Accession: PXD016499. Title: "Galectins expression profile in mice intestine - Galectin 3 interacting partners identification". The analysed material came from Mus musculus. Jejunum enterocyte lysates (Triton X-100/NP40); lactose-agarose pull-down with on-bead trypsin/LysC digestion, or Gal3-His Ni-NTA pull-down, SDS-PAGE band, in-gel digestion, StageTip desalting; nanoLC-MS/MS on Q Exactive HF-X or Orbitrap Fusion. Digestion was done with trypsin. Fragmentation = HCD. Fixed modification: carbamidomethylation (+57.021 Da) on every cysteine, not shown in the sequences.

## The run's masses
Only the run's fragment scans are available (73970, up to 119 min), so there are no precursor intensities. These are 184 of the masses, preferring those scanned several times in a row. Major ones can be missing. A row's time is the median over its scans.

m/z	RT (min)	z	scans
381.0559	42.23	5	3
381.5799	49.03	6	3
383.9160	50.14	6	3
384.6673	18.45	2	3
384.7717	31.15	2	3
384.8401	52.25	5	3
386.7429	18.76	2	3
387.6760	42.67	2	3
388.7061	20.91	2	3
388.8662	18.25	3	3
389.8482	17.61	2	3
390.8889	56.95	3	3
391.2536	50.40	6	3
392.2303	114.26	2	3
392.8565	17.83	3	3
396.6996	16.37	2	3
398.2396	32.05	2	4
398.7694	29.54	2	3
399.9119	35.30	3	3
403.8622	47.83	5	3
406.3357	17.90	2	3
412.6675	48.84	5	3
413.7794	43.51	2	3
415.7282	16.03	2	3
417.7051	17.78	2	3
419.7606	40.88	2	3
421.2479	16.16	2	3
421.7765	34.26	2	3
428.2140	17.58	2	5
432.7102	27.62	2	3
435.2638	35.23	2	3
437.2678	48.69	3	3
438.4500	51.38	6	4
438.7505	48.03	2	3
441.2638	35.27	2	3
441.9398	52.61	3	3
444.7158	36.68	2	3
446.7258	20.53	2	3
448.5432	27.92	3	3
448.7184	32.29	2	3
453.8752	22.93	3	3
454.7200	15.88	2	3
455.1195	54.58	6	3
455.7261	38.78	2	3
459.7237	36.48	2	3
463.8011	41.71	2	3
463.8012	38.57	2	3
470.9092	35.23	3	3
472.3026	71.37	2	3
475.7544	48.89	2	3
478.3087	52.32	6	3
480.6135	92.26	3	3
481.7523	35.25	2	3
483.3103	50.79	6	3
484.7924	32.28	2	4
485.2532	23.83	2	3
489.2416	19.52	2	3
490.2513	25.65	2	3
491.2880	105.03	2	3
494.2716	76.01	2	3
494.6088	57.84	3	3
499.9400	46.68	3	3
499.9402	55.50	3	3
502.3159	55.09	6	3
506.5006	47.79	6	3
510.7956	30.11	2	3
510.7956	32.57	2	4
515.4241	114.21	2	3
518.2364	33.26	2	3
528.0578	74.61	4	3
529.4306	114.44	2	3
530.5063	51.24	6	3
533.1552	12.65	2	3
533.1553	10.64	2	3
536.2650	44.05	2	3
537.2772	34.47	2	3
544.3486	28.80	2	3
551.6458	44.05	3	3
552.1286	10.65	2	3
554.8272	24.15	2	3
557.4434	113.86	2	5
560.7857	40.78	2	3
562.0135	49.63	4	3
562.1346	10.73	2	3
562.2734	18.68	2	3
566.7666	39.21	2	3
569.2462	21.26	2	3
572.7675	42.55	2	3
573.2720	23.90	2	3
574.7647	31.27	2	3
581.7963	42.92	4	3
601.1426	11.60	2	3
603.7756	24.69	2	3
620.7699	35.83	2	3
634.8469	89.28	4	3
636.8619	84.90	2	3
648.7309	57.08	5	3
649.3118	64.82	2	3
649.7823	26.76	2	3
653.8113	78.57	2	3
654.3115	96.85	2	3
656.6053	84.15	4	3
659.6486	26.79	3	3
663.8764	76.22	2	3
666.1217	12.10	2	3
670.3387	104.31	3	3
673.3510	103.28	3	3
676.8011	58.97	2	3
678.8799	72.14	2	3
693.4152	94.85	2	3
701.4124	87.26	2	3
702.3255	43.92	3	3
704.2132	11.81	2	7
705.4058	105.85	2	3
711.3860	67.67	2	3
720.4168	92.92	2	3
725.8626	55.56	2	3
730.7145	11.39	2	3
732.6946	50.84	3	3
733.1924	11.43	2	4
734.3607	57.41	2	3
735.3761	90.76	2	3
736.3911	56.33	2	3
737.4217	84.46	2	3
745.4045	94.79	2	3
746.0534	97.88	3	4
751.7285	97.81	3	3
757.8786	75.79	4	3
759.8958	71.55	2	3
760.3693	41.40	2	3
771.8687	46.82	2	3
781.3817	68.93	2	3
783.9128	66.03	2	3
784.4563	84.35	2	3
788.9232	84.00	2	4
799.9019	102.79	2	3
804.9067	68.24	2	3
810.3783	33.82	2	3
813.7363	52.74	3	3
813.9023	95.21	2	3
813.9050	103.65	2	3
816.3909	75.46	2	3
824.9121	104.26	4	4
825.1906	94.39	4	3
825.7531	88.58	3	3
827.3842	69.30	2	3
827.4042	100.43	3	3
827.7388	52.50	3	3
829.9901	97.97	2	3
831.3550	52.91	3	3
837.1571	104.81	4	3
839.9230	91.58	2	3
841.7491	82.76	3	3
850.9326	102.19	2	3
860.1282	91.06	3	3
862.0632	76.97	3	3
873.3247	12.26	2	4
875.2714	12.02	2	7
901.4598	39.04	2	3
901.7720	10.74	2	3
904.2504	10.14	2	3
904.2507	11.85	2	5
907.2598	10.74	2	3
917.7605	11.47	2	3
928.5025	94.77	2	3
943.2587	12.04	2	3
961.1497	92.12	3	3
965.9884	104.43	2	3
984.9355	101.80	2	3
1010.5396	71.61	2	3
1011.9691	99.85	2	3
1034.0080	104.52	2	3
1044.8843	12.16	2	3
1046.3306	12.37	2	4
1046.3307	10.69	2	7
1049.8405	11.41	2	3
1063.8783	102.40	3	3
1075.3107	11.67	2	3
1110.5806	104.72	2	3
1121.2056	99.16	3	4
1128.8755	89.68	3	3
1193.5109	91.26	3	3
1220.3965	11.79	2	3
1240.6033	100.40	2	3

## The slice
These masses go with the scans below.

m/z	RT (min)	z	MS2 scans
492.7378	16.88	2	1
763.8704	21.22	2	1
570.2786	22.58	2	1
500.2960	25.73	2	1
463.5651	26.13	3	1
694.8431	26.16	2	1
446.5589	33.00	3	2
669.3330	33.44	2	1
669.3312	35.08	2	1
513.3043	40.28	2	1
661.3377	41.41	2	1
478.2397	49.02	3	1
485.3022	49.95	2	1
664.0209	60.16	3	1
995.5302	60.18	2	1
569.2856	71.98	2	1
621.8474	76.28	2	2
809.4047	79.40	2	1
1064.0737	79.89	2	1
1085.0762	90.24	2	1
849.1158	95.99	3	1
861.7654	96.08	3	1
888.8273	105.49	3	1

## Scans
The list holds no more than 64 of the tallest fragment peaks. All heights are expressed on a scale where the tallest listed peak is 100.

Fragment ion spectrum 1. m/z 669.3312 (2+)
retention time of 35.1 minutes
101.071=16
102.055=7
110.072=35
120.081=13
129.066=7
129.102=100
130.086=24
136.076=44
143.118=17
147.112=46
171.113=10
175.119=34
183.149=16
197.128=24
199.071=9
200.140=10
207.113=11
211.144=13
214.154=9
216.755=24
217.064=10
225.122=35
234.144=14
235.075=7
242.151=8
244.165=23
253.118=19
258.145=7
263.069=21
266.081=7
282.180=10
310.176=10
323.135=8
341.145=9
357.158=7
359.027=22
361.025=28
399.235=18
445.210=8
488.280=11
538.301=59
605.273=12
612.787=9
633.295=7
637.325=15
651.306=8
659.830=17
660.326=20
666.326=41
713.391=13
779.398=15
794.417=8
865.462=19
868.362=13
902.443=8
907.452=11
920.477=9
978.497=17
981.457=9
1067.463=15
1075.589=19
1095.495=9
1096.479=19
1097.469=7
Best hit: M(ox)DPLAKPMQYK
Match confidence: 99%
Other contenders: none found
Marked peaks: 129.102 is y1-H2O, 538.301 is y9 2+, 147.112 is y1, 136.076 is immonium Y, 666.326 is y5, 130.086 is y1-NH3, 263.069 is b2, 660.326 is prec-H2O 2+, 865.462 is y7, 1075.589 is y9, 101.071 is immonium Q, 282.180 is internal PLA, 310.176 is y2, 199.071 is b2-CH4SO, 794.417 is y6, 357.158 is internal PMQ, 235.075 is a2

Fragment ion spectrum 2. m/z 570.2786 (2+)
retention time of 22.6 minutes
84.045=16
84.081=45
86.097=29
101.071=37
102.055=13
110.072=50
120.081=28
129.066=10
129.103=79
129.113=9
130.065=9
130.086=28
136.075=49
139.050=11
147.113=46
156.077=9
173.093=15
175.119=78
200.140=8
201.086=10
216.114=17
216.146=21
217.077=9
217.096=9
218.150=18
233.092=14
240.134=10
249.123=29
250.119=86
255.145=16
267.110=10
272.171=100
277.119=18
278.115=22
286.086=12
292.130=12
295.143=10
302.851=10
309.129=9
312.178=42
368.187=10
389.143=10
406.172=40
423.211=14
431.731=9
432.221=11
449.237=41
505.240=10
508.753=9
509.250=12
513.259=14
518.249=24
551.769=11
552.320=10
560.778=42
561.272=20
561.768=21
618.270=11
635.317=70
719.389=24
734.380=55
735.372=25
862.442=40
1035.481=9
Best hit: NYQVWHHR
Match confidence: 99%
Other contenders: none found
Marked peaks: 250.119 is a2, 175.119 is y1, 635.317 is y4, 734.380 is y5, 110.072 is immonium H, 136.075 is immonium Y, 312.178 is y2, 449.237 is y3, 406.172 is b3, 862.442 is y6, 101.071 is immonium Q, 278.115 is b2, 561.768 is prec-NH3 2+, 561.272 is prec-H2O 2+, 84.045 is immonium Q-NH3, 513.259 is y7 2+, 423.211 is y6-NH3 2+, 292.130 is internal YQ, 389.143 is b3-NH3, 505.240 is b4, 129.113 is immonium R

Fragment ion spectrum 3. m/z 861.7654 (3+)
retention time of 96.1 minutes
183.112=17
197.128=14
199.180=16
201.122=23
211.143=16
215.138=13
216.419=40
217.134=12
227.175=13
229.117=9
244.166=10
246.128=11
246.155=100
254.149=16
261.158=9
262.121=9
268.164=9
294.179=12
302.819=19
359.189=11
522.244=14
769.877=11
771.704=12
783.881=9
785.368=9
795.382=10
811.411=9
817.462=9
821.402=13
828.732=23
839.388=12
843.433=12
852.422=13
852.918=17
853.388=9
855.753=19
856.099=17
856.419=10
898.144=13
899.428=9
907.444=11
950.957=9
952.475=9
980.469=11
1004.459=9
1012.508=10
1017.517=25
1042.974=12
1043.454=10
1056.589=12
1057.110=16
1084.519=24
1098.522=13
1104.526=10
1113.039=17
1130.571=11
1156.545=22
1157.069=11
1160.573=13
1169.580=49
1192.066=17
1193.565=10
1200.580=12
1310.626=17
Best hit: no reliable match

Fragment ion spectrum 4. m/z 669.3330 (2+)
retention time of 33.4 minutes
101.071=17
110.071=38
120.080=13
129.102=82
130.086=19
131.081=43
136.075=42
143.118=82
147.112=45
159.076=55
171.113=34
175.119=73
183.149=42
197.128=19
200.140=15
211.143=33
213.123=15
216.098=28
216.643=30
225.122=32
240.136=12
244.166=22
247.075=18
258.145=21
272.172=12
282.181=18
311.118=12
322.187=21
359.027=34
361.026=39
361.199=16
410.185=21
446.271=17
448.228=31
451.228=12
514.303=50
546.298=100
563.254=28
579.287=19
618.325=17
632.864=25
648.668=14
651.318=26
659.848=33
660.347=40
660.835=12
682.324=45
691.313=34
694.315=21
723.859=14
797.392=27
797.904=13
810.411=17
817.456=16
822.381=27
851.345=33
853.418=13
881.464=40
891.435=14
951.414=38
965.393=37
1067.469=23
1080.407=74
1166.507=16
Best hit: MDPLAKPM(ox)QYK
Match confidence: 99%
Other contenders: none found
Marked peaks: 546.298 is y9 2+, 129.102 is y1-H2O, 514.303 is y9-CH4SO 2+, 147.112 is y1, 682.324 is y5, 136.075 is immonium Y, 881.464 is y7, 130.086 is y1-NH3, 247.075 is b2, 810.411 is y6, 101.071 is immonium Q, 618.325 is y5-CH4SO, 817.456 is y7-CH4SO
Another precursor seems to contribute: SAVDNCQDSWR (2+, m/z 669.28): 159.076 is b2, 175.119 is y1, 258.145 is b3, 361.199 is y2, 448.228 is y3, 563.254 is y4, 691.313 is y5, 851.345 is y6, 965.393 is y7

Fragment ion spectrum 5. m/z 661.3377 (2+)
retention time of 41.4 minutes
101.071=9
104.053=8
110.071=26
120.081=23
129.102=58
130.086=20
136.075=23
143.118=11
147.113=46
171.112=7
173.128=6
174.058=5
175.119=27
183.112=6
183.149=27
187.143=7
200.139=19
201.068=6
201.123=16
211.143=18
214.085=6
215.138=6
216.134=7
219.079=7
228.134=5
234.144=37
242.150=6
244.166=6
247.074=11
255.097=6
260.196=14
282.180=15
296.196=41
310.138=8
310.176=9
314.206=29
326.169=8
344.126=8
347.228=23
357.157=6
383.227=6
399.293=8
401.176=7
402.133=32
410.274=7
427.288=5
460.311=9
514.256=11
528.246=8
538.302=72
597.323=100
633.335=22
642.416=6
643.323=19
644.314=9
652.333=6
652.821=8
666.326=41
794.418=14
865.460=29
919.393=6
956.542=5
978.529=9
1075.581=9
Compared with scan 1, the neutral mass is about 15.99 Da lighter. The peaks in common include scan 1's y1, y2, y5, y6, y7, y9 and y9 2+. Shifted by that mass: that scan's b2 to 247.074.
Best hit: MDPLAKPMQYK
Match confidence: 99%
Other contenders: none found
Marked peaks: 538.302 is y9 2+, 129.102 is y1-H2O, 147.113 is y1, 666.326 is y5, 865.460 is y7, 136.075 is immonium Y, 130.086 is y1-NH3, 282.180 is internal PLA, 794.418 is y6, 247.074 is b2, 978.529 is y8, 101.071 is immonium Q, 1075.581 is y9, 310.176 is y2, 344.126 is b3, 104.053 is immonium M, 652.821 is prec-NH3 2+, 326.169 is internal DPL, 528.246 is b5, 219.079 is a2, 410.274 is internal PLAK, 357.157 is internal PMQ, 652.333 is prec-H2O 2+

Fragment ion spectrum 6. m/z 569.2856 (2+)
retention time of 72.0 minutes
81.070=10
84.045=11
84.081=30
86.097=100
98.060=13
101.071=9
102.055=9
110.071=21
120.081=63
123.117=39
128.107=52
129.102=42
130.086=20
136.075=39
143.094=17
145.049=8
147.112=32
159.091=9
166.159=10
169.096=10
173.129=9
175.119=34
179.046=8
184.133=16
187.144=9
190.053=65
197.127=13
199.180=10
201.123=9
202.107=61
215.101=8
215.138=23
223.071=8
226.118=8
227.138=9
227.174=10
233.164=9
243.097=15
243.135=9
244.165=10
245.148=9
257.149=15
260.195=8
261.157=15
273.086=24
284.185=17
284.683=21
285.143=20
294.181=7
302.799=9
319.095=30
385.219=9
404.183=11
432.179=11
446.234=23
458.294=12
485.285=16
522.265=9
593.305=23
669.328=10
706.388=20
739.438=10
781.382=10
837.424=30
Best hit: (ac)-M(ox)EIIFGQNK
Match confidence: 99%
Other contenders: none found
Marked peaks: 86.097 is immonium L/I, 190.053 is b1, 120.081 is immonium F, 129.102 is y1-H2O, 147.112 is y1, 84.081 is immonium K-NH3, 319.095 is b2, 446.234 is y4, 593.305 is y5, 130.086 is y1-NH3, 706.388 is y6, 261.157 is y2, 432.179 is b3, 84.045 is immonium E-H2O, 404.183 is a3, 102.055 is immonium E, 101.071 is immonium Q

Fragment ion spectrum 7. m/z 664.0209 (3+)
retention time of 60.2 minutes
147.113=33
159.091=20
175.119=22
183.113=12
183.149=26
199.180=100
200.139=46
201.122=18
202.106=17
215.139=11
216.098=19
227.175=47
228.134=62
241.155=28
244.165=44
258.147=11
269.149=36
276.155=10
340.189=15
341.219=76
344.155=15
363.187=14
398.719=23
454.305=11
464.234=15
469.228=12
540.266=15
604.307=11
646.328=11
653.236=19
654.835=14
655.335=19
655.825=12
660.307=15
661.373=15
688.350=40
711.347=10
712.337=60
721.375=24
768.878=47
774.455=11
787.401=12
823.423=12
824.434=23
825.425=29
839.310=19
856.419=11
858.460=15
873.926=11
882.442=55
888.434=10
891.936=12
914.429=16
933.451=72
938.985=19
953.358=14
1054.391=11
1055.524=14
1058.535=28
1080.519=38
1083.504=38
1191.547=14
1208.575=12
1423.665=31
Best hit: ILNLISQQFPDKETSEK
Match confidence: 99%
Other contenders: none found
Marked peaks: 199.180 is a2, 341.219 is b3, 933.451 is y8, 228.134 is internal LN, 712.337 is y12 2+, 882.442 is y15 2+, 227.175 is b2, 768.878 is y13 2+, 200.139 is internal LN-CO, 1080.519 is y9, 147.113 is y1, 1423.665 is y12, 825.425 is y14 2+, 721.375 is y6, 216.098 is internal SQ, 938.985 is y16 2+, 201.122 is internal IS, 344.155 is internal SQQ, 660.307 is y11-NH3 2+, 464.234 is y4, 1191.547 is y10-NH3, 363.187 is y3, 183.113 is internal IS-H2O, 1208.575 is y10, 258.147 is y2-H2O, 454.305 is b4, 873.926 is y15-NH3 2+, 276.155 is y2

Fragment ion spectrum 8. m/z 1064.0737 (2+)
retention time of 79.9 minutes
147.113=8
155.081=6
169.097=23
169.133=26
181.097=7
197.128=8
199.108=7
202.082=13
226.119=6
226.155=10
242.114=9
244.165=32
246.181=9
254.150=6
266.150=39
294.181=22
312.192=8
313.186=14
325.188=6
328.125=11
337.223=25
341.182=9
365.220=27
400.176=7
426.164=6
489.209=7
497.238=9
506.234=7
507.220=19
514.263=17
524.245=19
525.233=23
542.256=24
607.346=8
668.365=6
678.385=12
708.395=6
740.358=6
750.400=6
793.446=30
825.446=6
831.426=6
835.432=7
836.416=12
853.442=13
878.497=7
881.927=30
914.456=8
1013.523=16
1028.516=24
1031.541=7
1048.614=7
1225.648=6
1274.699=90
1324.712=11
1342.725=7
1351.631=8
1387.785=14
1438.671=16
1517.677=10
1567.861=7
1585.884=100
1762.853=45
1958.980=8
Best hit: NSSGPVPTLPEGITVAYTVPK
Match confidence: 99%
Other contenders: none found
Marked peaks: 1585.884 is y15, 1274.699 is y12, 244.165 is y2, 793.446 is y15 2+, 169.133 is internal PV-CO, 542.256 is b6, 525.233 is b6-NH3, 294.181 is internal PVP, 524.245 is b6-H2O, 514.263 is a6, 1387.785 is y13, 853.442 is b9, 202.082 is b2, 836.416 is b9-NH3, 678.385 is y6, 328.125 is b4-H2O, 226.155 is y2-H2O, 341.182 is internal SGPV, 242.114 is internal SGP, 607.346 is y5, 147.113 is y1, 312.192 is internal PTL, 197.128 is internal PV, 835.432 is b9-H2O, 199.108 is internal PT, 181.097 is internal PT-H2O, 878.497 is y8, 1048.614 is y10, 1567.861 is y15-H2O, 155.081 is internal GP, 254.150 is internal GPV, 740.358 is b8, 426.164 is b5-NH3, 825.446 is a9

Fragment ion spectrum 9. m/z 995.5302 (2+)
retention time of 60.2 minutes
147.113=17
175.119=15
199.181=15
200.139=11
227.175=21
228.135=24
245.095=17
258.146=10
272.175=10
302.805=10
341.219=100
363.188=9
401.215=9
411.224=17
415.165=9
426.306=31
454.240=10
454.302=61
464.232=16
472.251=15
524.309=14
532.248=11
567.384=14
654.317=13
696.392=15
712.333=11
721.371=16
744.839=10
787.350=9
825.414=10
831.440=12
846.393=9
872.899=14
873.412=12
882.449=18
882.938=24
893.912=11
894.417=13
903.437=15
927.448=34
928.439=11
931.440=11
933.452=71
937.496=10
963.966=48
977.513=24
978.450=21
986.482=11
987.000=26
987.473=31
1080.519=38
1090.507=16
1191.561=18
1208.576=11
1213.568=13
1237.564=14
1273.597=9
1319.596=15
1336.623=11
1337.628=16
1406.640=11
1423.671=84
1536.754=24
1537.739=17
The same neutral mass as scan 7, at another charge and at about the same time. Recurring here: that scan's y6, y8, y9, y10, y12, y12 2+, y14 2+ and y15 2+.
Best hit: ILNLISQQFPDKETSEK
Match confidence: 99%
Other contenders: none found
Marked peaks: 341.219 is b3, 1423.671 is y12, 933.452 is y8, 454.302 is b4, 1080.519 is y9, 426.306 is a4, 1536.754 is y13, 228.135 is internal LN, 227.175 is b2, 1191.561 is y10-NH3, 882.449 is y15 2+, 147.113 is y1, 1337.628 is y11 13C, 721.371 is y6, 464.232 is y4, 1319.596 is y11-NH3, 199.181 is a2, 567.384 is b5, 200.139 is internal LN-CO, 1406.640 is y12-NH3, 1336.623 is y11, 1208.576 is y10, 532.248 is y9-NH3 2+, 712.333 is y12 2+, 825.414 is y14 2+, 258.146 is y2-H2O, 363.188 is y3

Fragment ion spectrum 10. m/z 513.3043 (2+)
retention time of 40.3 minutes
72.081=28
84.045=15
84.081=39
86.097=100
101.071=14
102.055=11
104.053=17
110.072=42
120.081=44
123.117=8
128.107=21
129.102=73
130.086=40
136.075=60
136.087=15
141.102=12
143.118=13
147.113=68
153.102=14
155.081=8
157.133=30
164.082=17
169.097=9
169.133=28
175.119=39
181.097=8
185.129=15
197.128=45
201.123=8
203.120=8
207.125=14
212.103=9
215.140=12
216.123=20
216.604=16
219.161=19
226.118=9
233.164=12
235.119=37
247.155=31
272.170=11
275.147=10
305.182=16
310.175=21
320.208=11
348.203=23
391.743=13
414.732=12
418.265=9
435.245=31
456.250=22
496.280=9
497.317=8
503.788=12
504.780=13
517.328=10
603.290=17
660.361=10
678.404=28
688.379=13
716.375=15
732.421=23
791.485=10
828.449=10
Best hit: unassigned

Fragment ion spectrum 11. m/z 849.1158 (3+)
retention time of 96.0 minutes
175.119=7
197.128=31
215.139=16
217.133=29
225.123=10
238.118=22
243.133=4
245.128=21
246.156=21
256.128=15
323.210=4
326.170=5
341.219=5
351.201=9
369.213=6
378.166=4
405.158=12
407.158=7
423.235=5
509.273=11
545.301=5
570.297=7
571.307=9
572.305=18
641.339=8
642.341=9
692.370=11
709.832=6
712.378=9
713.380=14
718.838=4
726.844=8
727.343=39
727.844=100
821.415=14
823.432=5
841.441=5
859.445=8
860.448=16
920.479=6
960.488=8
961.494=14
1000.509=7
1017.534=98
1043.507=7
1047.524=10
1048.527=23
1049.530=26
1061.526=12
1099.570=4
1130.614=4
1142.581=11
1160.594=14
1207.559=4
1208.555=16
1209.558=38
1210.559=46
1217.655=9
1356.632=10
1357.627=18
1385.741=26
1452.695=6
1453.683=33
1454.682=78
Best hit: VTASGPGLSAYGVPASLPVEFAIDAR
Match confidence: 99%
Other contenders: none found
Marked peaks: 1017.534 is y9, 1385.741 is y13, 238.118 is internal PAS-H2O, 246.156 is y2, 256.128 is internal PAS, 1160.594 is b13, 821.415 is y7, 1061.526 is b12, 692.370 is y6, 1142.581 is b13-H2O, 509.273 is y9 2+, 1217.655 is y11, 1043.507 is b12-H2O, 175.119 is y1, 1000.509 is y9-NH3, 920.479 is y8, 369.213 is internal PASL, 326.170 is internal PVE, 545.301 is y5, 841.441 is b10, 823.432 is b10-H2O, 1130.614 is y10

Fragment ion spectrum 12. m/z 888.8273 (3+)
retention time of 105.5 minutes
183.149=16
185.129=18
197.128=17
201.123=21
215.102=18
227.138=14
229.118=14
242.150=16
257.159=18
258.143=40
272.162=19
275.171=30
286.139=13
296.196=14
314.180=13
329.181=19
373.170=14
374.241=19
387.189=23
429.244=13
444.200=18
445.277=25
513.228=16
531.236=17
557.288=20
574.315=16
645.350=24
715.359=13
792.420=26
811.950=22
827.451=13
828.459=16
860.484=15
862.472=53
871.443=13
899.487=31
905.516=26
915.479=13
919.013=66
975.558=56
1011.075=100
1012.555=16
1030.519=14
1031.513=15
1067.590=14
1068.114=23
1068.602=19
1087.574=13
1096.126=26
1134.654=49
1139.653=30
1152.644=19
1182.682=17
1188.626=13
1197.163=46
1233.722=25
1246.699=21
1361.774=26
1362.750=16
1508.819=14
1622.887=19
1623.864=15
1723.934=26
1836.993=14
Best hit: TAVDSGIALLTNFQVTKLFAEAVQK
Match confidence: 99%
Other contenders: none found
Marked peaks: 1011.075 is y18 2+, 919.013 is y16 2+, 975.558 is y17 2+, 862.472 is y15 2+, 1134.654 is y10, 1197.163 is y22 2+, 258.143 is y2-NH3, 275.171 is y2, 1139.653 is y21 2+, 1723.934 is y15, 792.420 is y7, 905.516 is y8, 1361.774 is y12, 1096.126 is y20 2+, 445.277 is y4, 1233.722 is y11, 645.350 is y6, 387.189 is b4, 811.950 is y14 2+, 201.123 is internal VT, 1246.699 is y23 2+, 557.288 is y5-NH3, 1622.887 is y14, 329.181 is internal LTN, 272.162 is b3, 374.241 is y3, 185.129 is internal IA, 215.102 is internal VD, 257.159 is y2-H2O, 531.236 is b6, 242.150 is internal GIA, 828.459 is b9, 513.228 is b6-H2O, 574.315 is y5, 1836.993 is y16, 1508.819 is y13, 373.170 is internal AVDS, 314.180 is y6-H2O 2+, 715.359 is b8, 1188.626 is y22-NH3 2+, 286.139 is internal AVD

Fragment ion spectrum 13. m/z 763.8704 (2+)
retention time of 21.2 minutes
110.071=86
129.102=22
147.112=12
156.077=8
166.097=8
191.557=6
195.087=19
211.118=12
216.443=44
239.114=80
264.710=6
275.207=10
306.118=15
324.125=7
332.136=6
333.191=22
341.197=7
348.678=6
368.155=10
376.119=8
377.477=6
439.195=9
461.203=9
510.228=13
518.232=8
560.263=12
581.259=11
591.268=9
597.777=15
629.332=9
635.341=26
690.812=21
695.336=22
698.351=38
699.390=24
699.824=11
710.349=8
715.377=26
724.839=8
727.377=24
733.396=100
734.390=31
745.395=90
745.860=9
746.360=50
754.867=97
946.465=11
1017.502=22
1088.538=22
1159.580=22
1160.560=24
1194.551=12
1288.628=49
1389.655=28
Best hit: HTEAAAAQREEWK
Match confidence: 99%
Other contenders: none found
Marked peaks: 754.867 is prec-H2O 2+, 110.071 is immonium H, 239.114 is b2, 1288.628 is y11, 1389.655 is y12, 129.102 is y1-H2O, 1017.502 is y8, 1159.580 is y10, 333.191 is y2, 1088.538 is y9, 695.336 is y12 2+, 690.812 is b12 2+, 597.777 is b11 2+, 510.228 is b5, 1194.551 is b11, 211.118 is a2, 147.112 is y1, 946.465 is y7, 581.259 is b6, 368.155 is b3, 439.195 is b4, 591.268 is y4

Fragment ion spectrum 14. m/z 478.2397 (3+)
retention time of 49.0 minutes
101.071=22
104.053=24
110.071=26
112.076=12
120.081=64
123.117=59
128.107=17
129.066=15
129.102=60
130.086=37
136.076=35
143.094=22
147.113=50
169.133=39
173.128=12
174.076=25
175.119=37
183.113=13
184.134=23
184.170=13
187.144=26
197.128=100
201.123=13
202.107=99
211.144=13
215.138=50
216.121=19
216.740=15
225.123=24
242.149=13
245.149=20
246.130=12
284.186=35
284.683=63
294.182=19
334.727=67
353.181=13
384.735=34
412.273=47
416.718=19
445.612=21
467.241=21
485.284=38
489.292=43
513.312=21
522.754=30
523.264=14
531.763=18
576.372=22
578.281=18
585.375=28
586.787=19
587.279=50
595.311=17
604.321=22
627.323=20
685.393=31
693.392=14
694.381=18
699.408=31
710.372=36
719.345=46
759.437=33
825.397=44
Best hit: ELQETLDDWRK
Match confidence: 99%
Other contenders: none found
Marked peaks: 129.102 is y1-H2O, 215.138 is a2, 587.279 is y9-NH3 2+, 147.113 is y1, 719.345 is y5, 489.292 is y3, 130.086 is y1-NH3, 522.754 is y8-H2O 2+, 225.123 is b2-H2O, 101.071 is immonium Q, 604.321 is y4, 467.241 is y7 2+, 245.149 is y3 2+, 586.787 is y9-H2O 2+, 416.718 is y6 2+, 531.763 is y8 2+, 353.181 is b3-H2O

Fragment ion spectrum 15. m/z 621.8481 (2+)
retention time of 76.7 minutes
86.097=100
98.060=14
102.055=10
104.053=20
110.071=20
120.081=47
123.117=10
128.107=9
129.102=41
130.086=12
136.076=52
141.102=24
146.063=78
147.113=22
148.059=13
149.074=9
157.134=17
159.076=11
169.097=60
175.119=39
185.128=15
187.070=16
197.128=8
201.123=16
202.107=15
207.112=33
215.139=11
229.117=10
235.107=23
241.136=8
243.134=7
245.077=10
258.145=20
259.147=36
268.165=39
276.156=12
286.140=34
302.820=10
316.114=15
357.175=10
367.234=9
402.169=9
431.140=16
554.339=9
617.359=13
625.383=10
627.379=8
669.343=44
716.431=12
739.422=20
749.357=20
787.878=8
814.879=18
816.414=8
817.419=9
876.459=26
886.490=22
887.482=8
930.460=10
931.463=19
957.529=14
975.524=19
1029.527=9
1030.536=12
Best hit: (+26)-AAVVCVTLLDR
Match confidence: 85%
Other contenders: none found
Marked peaks: 86.097 is immonium L/I, 169.097 is b2, 268.165 is b3, 175.119 is y1, 876.459 is y7, 141.102 is a2, 975.524 is y8, 98.060 is b1, 957.529 is y8-H2O, 617.359 is y5, 716.431 is y6, 367.234 is b4

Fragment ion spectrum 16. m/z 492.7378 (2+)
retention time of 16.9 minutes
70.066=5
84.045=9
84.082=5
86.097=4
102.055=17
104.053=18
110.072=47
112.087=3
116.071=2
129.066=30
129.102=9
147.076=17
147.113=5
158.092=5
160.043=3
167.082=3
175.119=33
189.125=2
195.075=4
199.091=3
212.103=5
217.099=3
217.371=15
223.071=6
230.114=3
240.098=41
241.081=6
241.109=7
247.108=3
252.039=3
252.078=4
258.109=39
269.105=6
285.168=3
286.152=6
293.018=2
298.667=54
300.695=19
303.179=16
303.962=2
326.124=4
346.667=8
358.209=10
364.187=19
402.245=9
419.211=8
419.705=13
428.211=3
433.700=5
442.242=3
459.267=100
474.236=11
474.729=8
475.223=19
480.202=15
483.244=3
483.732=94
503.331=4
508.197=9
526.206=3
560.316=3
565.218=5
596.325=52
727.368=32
Best hit: EQMHGVQR
Match confidence: 99%
Other contenders: none found
Marked peaks: 459.267 is y4, 483.732 is prec-H2O 2+, 298.667 is y5 2+, 596.325 is y5, 110.072 is immonium H, 240.098 is b2-H2O, 258.109 is b2, 175.119 is y1, 727.368 is y6, 364.187 is y6 2+, 104.053 is immonium M, 102.055 is a1, 303.179 is y2, 419.705 is y7-NH3 2+, 84.045 is immonium E-H2O, 508.197 is b4-H2O, 402.245 is y3, 241.109 is internal MH-CO, 269.105 is internal MH, 241.081 is b2-NH3, 286.152 is y2-NH3, 565.218 is b5-H2O, 158.092 is y1-NH3, 230.114 is a2, 428.211 is y7 2+, 526.206 is b4, 285.168 is y2-H2O, 442.242 is y4-NH3, 112.087 is immonium R-NH3

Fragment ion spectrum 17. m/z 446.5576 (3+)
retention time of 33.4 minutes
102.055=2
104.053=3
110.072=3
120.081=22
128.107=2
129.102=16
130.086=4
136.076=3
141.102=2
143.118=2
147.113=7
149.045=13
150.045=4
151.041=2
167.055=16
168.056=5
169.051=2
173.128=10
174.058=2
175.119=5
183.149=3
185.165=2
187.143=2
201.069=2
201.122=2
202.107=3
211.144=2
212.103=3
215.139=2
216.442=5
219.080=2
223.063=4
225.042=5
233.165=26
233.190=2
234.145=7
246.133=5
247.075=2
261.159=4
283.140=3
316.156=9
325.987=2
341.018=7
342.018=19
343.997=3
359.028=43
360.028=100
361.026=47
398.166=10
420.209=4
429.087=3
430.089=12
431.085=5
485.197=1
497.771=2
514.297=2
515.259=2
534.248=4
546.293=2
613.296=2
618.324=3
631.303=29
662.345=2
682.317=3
The same neutral mass as scan 4, at another charge and at about the same time. The peaks in common include scan 4's b2, y1, y5 and y9 2+.
Best hit: MDPLAKPM(ox)QYK
Match confidence: 90%
Other contenders: none found
Marked peaks: 129.102 is y1-H2O, 147.113 is y1, 130.086 is y1-NH3, 682.317 is y5, 136.076 is immonium Y, 618.324 is y5-CH4SO, 104.053 is immonium M, 546.293 is y9 2+, 247.075 is b2, 219.080 is a2, 497.771 is y8 2+, 514.297 is y9-CH4SO 2+

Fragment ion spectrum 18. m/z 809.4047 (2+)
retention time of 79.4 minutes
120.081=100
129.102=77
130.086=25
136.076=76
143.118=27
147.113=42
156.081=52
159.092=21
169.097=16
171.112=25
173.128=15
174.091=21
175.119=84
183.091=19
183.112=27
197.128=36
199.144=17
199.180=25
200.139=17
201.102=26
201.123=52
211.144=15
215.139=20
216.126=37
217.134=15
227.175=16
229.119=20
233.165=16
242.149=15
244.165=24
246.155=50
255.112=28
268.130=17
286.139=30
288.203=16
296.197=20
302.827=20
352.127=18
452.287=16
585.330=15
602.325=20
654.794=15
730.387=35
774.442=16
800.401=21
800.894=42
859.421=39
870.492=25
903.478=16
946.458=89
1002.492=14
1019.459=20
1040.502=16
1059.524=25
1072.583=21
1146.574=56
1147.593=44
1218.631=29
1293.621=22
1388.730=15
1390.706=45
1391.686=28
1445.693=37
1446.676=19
Best hit: none found

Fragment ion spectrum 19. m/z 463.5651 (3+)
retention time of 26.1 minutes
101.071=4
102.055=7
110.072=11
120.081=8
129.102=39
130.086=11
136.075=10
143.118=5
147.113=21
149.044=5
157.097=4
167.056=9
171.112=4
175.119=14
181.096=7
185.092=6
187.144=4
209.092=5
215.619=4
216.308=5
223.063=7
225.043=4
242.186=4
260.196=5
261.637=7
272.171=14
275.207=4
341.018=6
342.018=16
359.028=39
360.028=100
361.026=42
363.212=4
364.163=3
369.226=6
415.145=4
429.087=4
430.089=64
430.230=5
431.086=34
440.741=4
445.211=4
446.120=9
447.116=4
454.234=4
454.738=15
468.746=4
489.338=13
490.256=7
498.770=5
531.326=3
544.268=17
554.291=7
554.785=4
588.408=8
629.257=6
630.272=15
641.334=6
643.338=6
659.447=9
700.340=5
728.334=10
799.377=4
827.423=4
Best hit: EPEPHGVVGGPGEK
Match confidence: 90%
Other contenders: none found
Marked peaks: 129.102 is y1-H2O, 147.113 is y1, 544.268 is y6, 130.086 is y1-NH3, 110.072 is immonium H, 728.334 is b7-H2O, 102.055 is a1, 643.338 is y7, 629.257 is b6-H2O, 430.230 is y4, 209.092 is b2-H2O, 215.619 is y4 2+, 468.746 is y10 2+

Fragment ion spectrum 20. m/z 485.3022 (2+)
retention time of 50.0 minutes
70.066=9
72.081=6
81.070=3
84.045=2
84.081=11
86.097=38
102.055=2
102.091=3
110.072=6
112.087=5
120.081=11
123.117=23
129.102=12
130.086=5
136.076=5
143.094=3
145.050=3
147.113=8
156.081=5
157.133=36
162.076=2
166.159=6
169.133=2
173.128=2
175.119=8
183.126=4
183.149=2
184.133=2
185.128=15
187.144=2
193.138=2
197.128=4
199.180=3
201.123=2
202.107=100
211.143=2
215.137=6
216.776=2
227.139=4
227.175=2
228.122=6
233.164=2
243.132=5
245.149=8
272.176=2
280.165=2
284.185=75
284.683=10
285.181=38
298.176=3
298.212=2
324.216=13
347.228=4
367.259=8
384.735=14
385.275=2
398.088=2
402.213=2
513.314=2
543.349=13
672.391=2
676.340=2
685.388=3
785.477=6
Best hit: AILEPVTVK
Match confidence: 99%
Other contenders: none found
Marked peaks: 86.097 is immonium L/I, 157.133 is a2, 185.128 is b2, 543.349 is y5, 129.102 is y1-H2O, 84.081 is immonium K-NH3, 70.066 is immonium P, 147.113 is y1, 785.477 is y7, 72.081 is immonium V, 215.137 is y4-NH3 2+, 130.086 is y1-NH3, 347.228 is y3, 298.176 is internal PVT, 272.176 is y5 2+, 102.055 is immonium E, 280.165 is internal PVT-H2O, 672.391 is y6, 84.045 is immonium E-H2O, 298.212 is b3

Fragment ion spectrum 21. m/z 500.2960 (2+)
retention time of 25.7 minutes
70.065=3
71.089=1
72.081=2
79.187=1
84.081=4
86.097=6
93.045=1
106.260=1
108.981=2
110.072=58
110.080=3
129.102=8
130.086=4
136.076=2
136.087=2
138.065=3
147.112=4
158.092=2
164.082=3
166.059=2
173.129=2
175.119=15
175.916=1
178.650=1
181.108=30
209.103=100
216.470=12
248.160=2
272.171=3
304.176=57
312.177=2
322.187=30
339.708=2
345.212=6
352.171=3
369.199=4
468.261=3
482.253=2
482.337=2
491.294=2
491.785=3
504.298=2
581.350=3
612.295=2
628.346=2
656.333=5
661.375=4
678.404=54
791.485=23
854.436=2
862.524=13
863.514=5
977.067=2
Best hit: HALPLVGHR
Match confidence: 99%
Other contenders: none found
Marked peaks: 209.103 is b2, 110.072 is immonium H, 304.176 is b3-H2O, 678.404 is y6, 181.108 is a2, 322.187 is b3, 791.485 is y7, 175.119 is y1, 862.524 is y8, 86.097 is immonium L/I, 369.199 is y3, 661.375 is y6-NH3, 581.350 is y5, 491.785 is prec-NH3 2+, 352.171 is y3-NH3, 70.065 is immonium P, 491.294 is prec-H2O 2+, 312.177 is y2, 339.708 is y6 2+, 158.092 is y1-NH3, 72.081 is immonium V

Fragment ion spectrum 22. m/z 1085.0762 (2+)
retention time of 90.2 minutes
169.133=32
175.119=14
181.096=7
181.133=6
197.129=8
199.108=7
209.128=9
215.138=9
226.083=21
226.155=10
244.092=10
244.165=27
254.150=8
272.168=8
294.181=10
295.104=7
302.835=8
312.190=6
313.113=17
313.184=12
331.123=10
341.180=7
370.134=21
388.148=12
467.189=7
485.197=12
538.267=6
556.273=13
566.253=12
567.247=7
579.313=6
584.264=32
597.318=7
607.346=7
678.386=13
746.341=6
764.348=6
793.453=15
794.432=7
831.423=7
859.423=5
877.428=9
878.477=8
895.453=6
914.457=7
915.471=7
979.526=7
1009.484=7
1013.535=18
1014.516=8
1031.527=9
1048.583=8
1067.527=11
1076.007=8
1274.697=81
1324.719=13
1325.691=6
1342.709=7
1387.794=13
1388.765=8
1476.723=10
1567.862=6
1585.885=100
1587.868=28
Against scan 8, this peptide measures about 42.01 Da heavier. Shared peaks include scan 8's y2, y5, y6, y12, y13, y15 and y15 2+. Moved by the same mass: that scan's b2 to 244.092, b6 to 584.264, b9 to 895.453.
Best hit: (ac)-NSSGPVPTLPEGITVAYTVPK
Match confidence: 75%
Other contenders: none found
Marked peaks: 1585.885 is y15, 1274.697 is y12, 584.264 is b6, 169.133 is internal PV-CO, 244.165 is y2, 226.083 is b2-H2O, 370.134 is b4-H2O, 313.113 is b3-H2O, 793.453 is y15 2+, 1387.794 is y13, 556.273 is a6, 678.386 is y6, 485.197 is b5, 388.148 is b4, 566.253 is b6-H2O, 331.123 is b3, 244.092 is b2, 294.181 is internal PVP, 226.155 is y2-H2O, 215.138 is internal TL, 877.428 is b9-H2O, 254.150 is internal GPV, 197.129 is internal PV, 181.096 is internal PT-H2O, 467.189 is b5-H2O, 199.108 is internal PT, 567.247 is b6-NH3, 607.346 is y5, 341.180 is internal SGPV, 312.190 is internal PTL, 895.453 is b9, 1567.862 is y15-H2O, 764.348 is b8-H2O

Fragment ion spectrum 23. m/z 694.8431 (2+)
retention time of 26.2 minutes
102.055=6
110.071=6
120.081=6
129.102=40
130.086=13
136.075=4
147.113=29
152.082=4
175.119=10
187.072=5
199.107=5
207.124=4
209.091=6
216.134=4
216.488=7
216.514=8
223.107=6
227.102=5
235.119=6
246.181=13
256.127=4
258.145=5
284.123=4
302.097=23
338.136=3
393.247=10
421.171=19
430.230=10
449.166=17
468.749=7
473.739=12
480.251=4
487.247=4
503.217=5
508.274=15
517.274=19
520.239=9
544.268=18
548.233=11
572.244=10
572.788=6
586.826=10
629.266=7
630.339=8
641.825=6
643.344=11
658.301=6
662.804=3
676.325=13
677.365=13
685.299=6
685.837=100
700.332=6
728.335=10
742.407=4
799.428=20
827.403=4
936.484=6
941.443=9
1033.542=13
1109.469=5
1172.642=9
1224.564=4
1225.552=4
The same neutral mass as scan 19, at another charge and at about the same time. Shared peaks include scan 19's y1, y4, y6, y7 and y10 2+.
Best hit: EPEPHGVVGGPGEK
Match confidence: 99%
Other contenders: none found
Marked peaks: 685.837 is prec-H2O 2+, 129.102 is y1-H2O, 147.113 is y1, 799.428 is y9, 517.274 is y11 2+, 544.268 is y6, 508.274 is y11-H2O 2+, 1033.542 is y11, 130.086 is y1-NH3, 643.344 is y7, 728.335 is b7-H2O, 430.230 is y4, 572.244 is b5-H2O, 941.443 is b10-H2O, 468.749 is y10 2+, 629.266 is b6-H2O, 936.484 is y10, 102.055 is a1, 110.071 is immonium H, 209.091 is b2-H2O, 572.788 is y12-H2O 2+, 235.119 is internal PH, 187.072 is internal GE, 227.102 is b2, 258.145 is y2-H2O, 199.107 is a2, 487.247 is y5, 1224.564 is b13-H2O, 827.403 is b8-H2O, 742.407 is y8, 284.123 is internal PGE, 207.124 is internal PH-CO, 338.136 is b3-H2O

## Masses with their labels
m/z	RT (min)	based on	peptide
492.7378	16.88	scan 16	EQMHGVQR
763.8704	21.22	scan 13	HTEAAAAQREEWK
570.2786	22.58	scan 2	NYQVWHHR
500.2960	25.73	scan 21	HALPLVGHR
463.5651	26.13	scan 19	EPEPHGVVGGPGEK
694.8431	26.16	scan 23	EPEPHGVVGGPGEK
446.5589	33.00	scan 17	MDPLAKPM(ox)QYK
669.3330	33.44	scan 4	MDPLAKPM(ox)QYK
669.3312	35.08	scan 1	M(ox)DPLAKPMQYK
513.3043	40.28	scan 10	unassigned
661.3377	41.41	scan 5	MDPLAKPMQYK
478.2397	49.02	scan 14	ELQETLDDWRK
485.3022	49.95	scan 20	AILEPVTVK
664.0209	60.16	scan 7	ILNLISQQFPDKETSEK
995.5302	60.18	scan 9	ILNLISQQFPDKETSEK
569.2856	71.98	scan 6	(ac)-M(ox)EIIFGQNK
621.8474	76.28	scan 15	(+26)-AAVVCVTLLDR
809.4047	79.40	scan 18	unassigned
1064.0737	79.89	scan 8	NSSGPVPTLPEGITVAYTVPK
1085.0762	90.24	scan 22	(ac)-NSSGPVPTLPEGITVAYTVPK (uncertain)
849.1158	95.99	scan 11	VTASGPGLSAYGVPASLPVEFAIDAR
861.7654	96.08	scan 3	unassigned
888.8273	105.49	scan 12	TAVDSGIALLTNFQVTKLFAEAVQK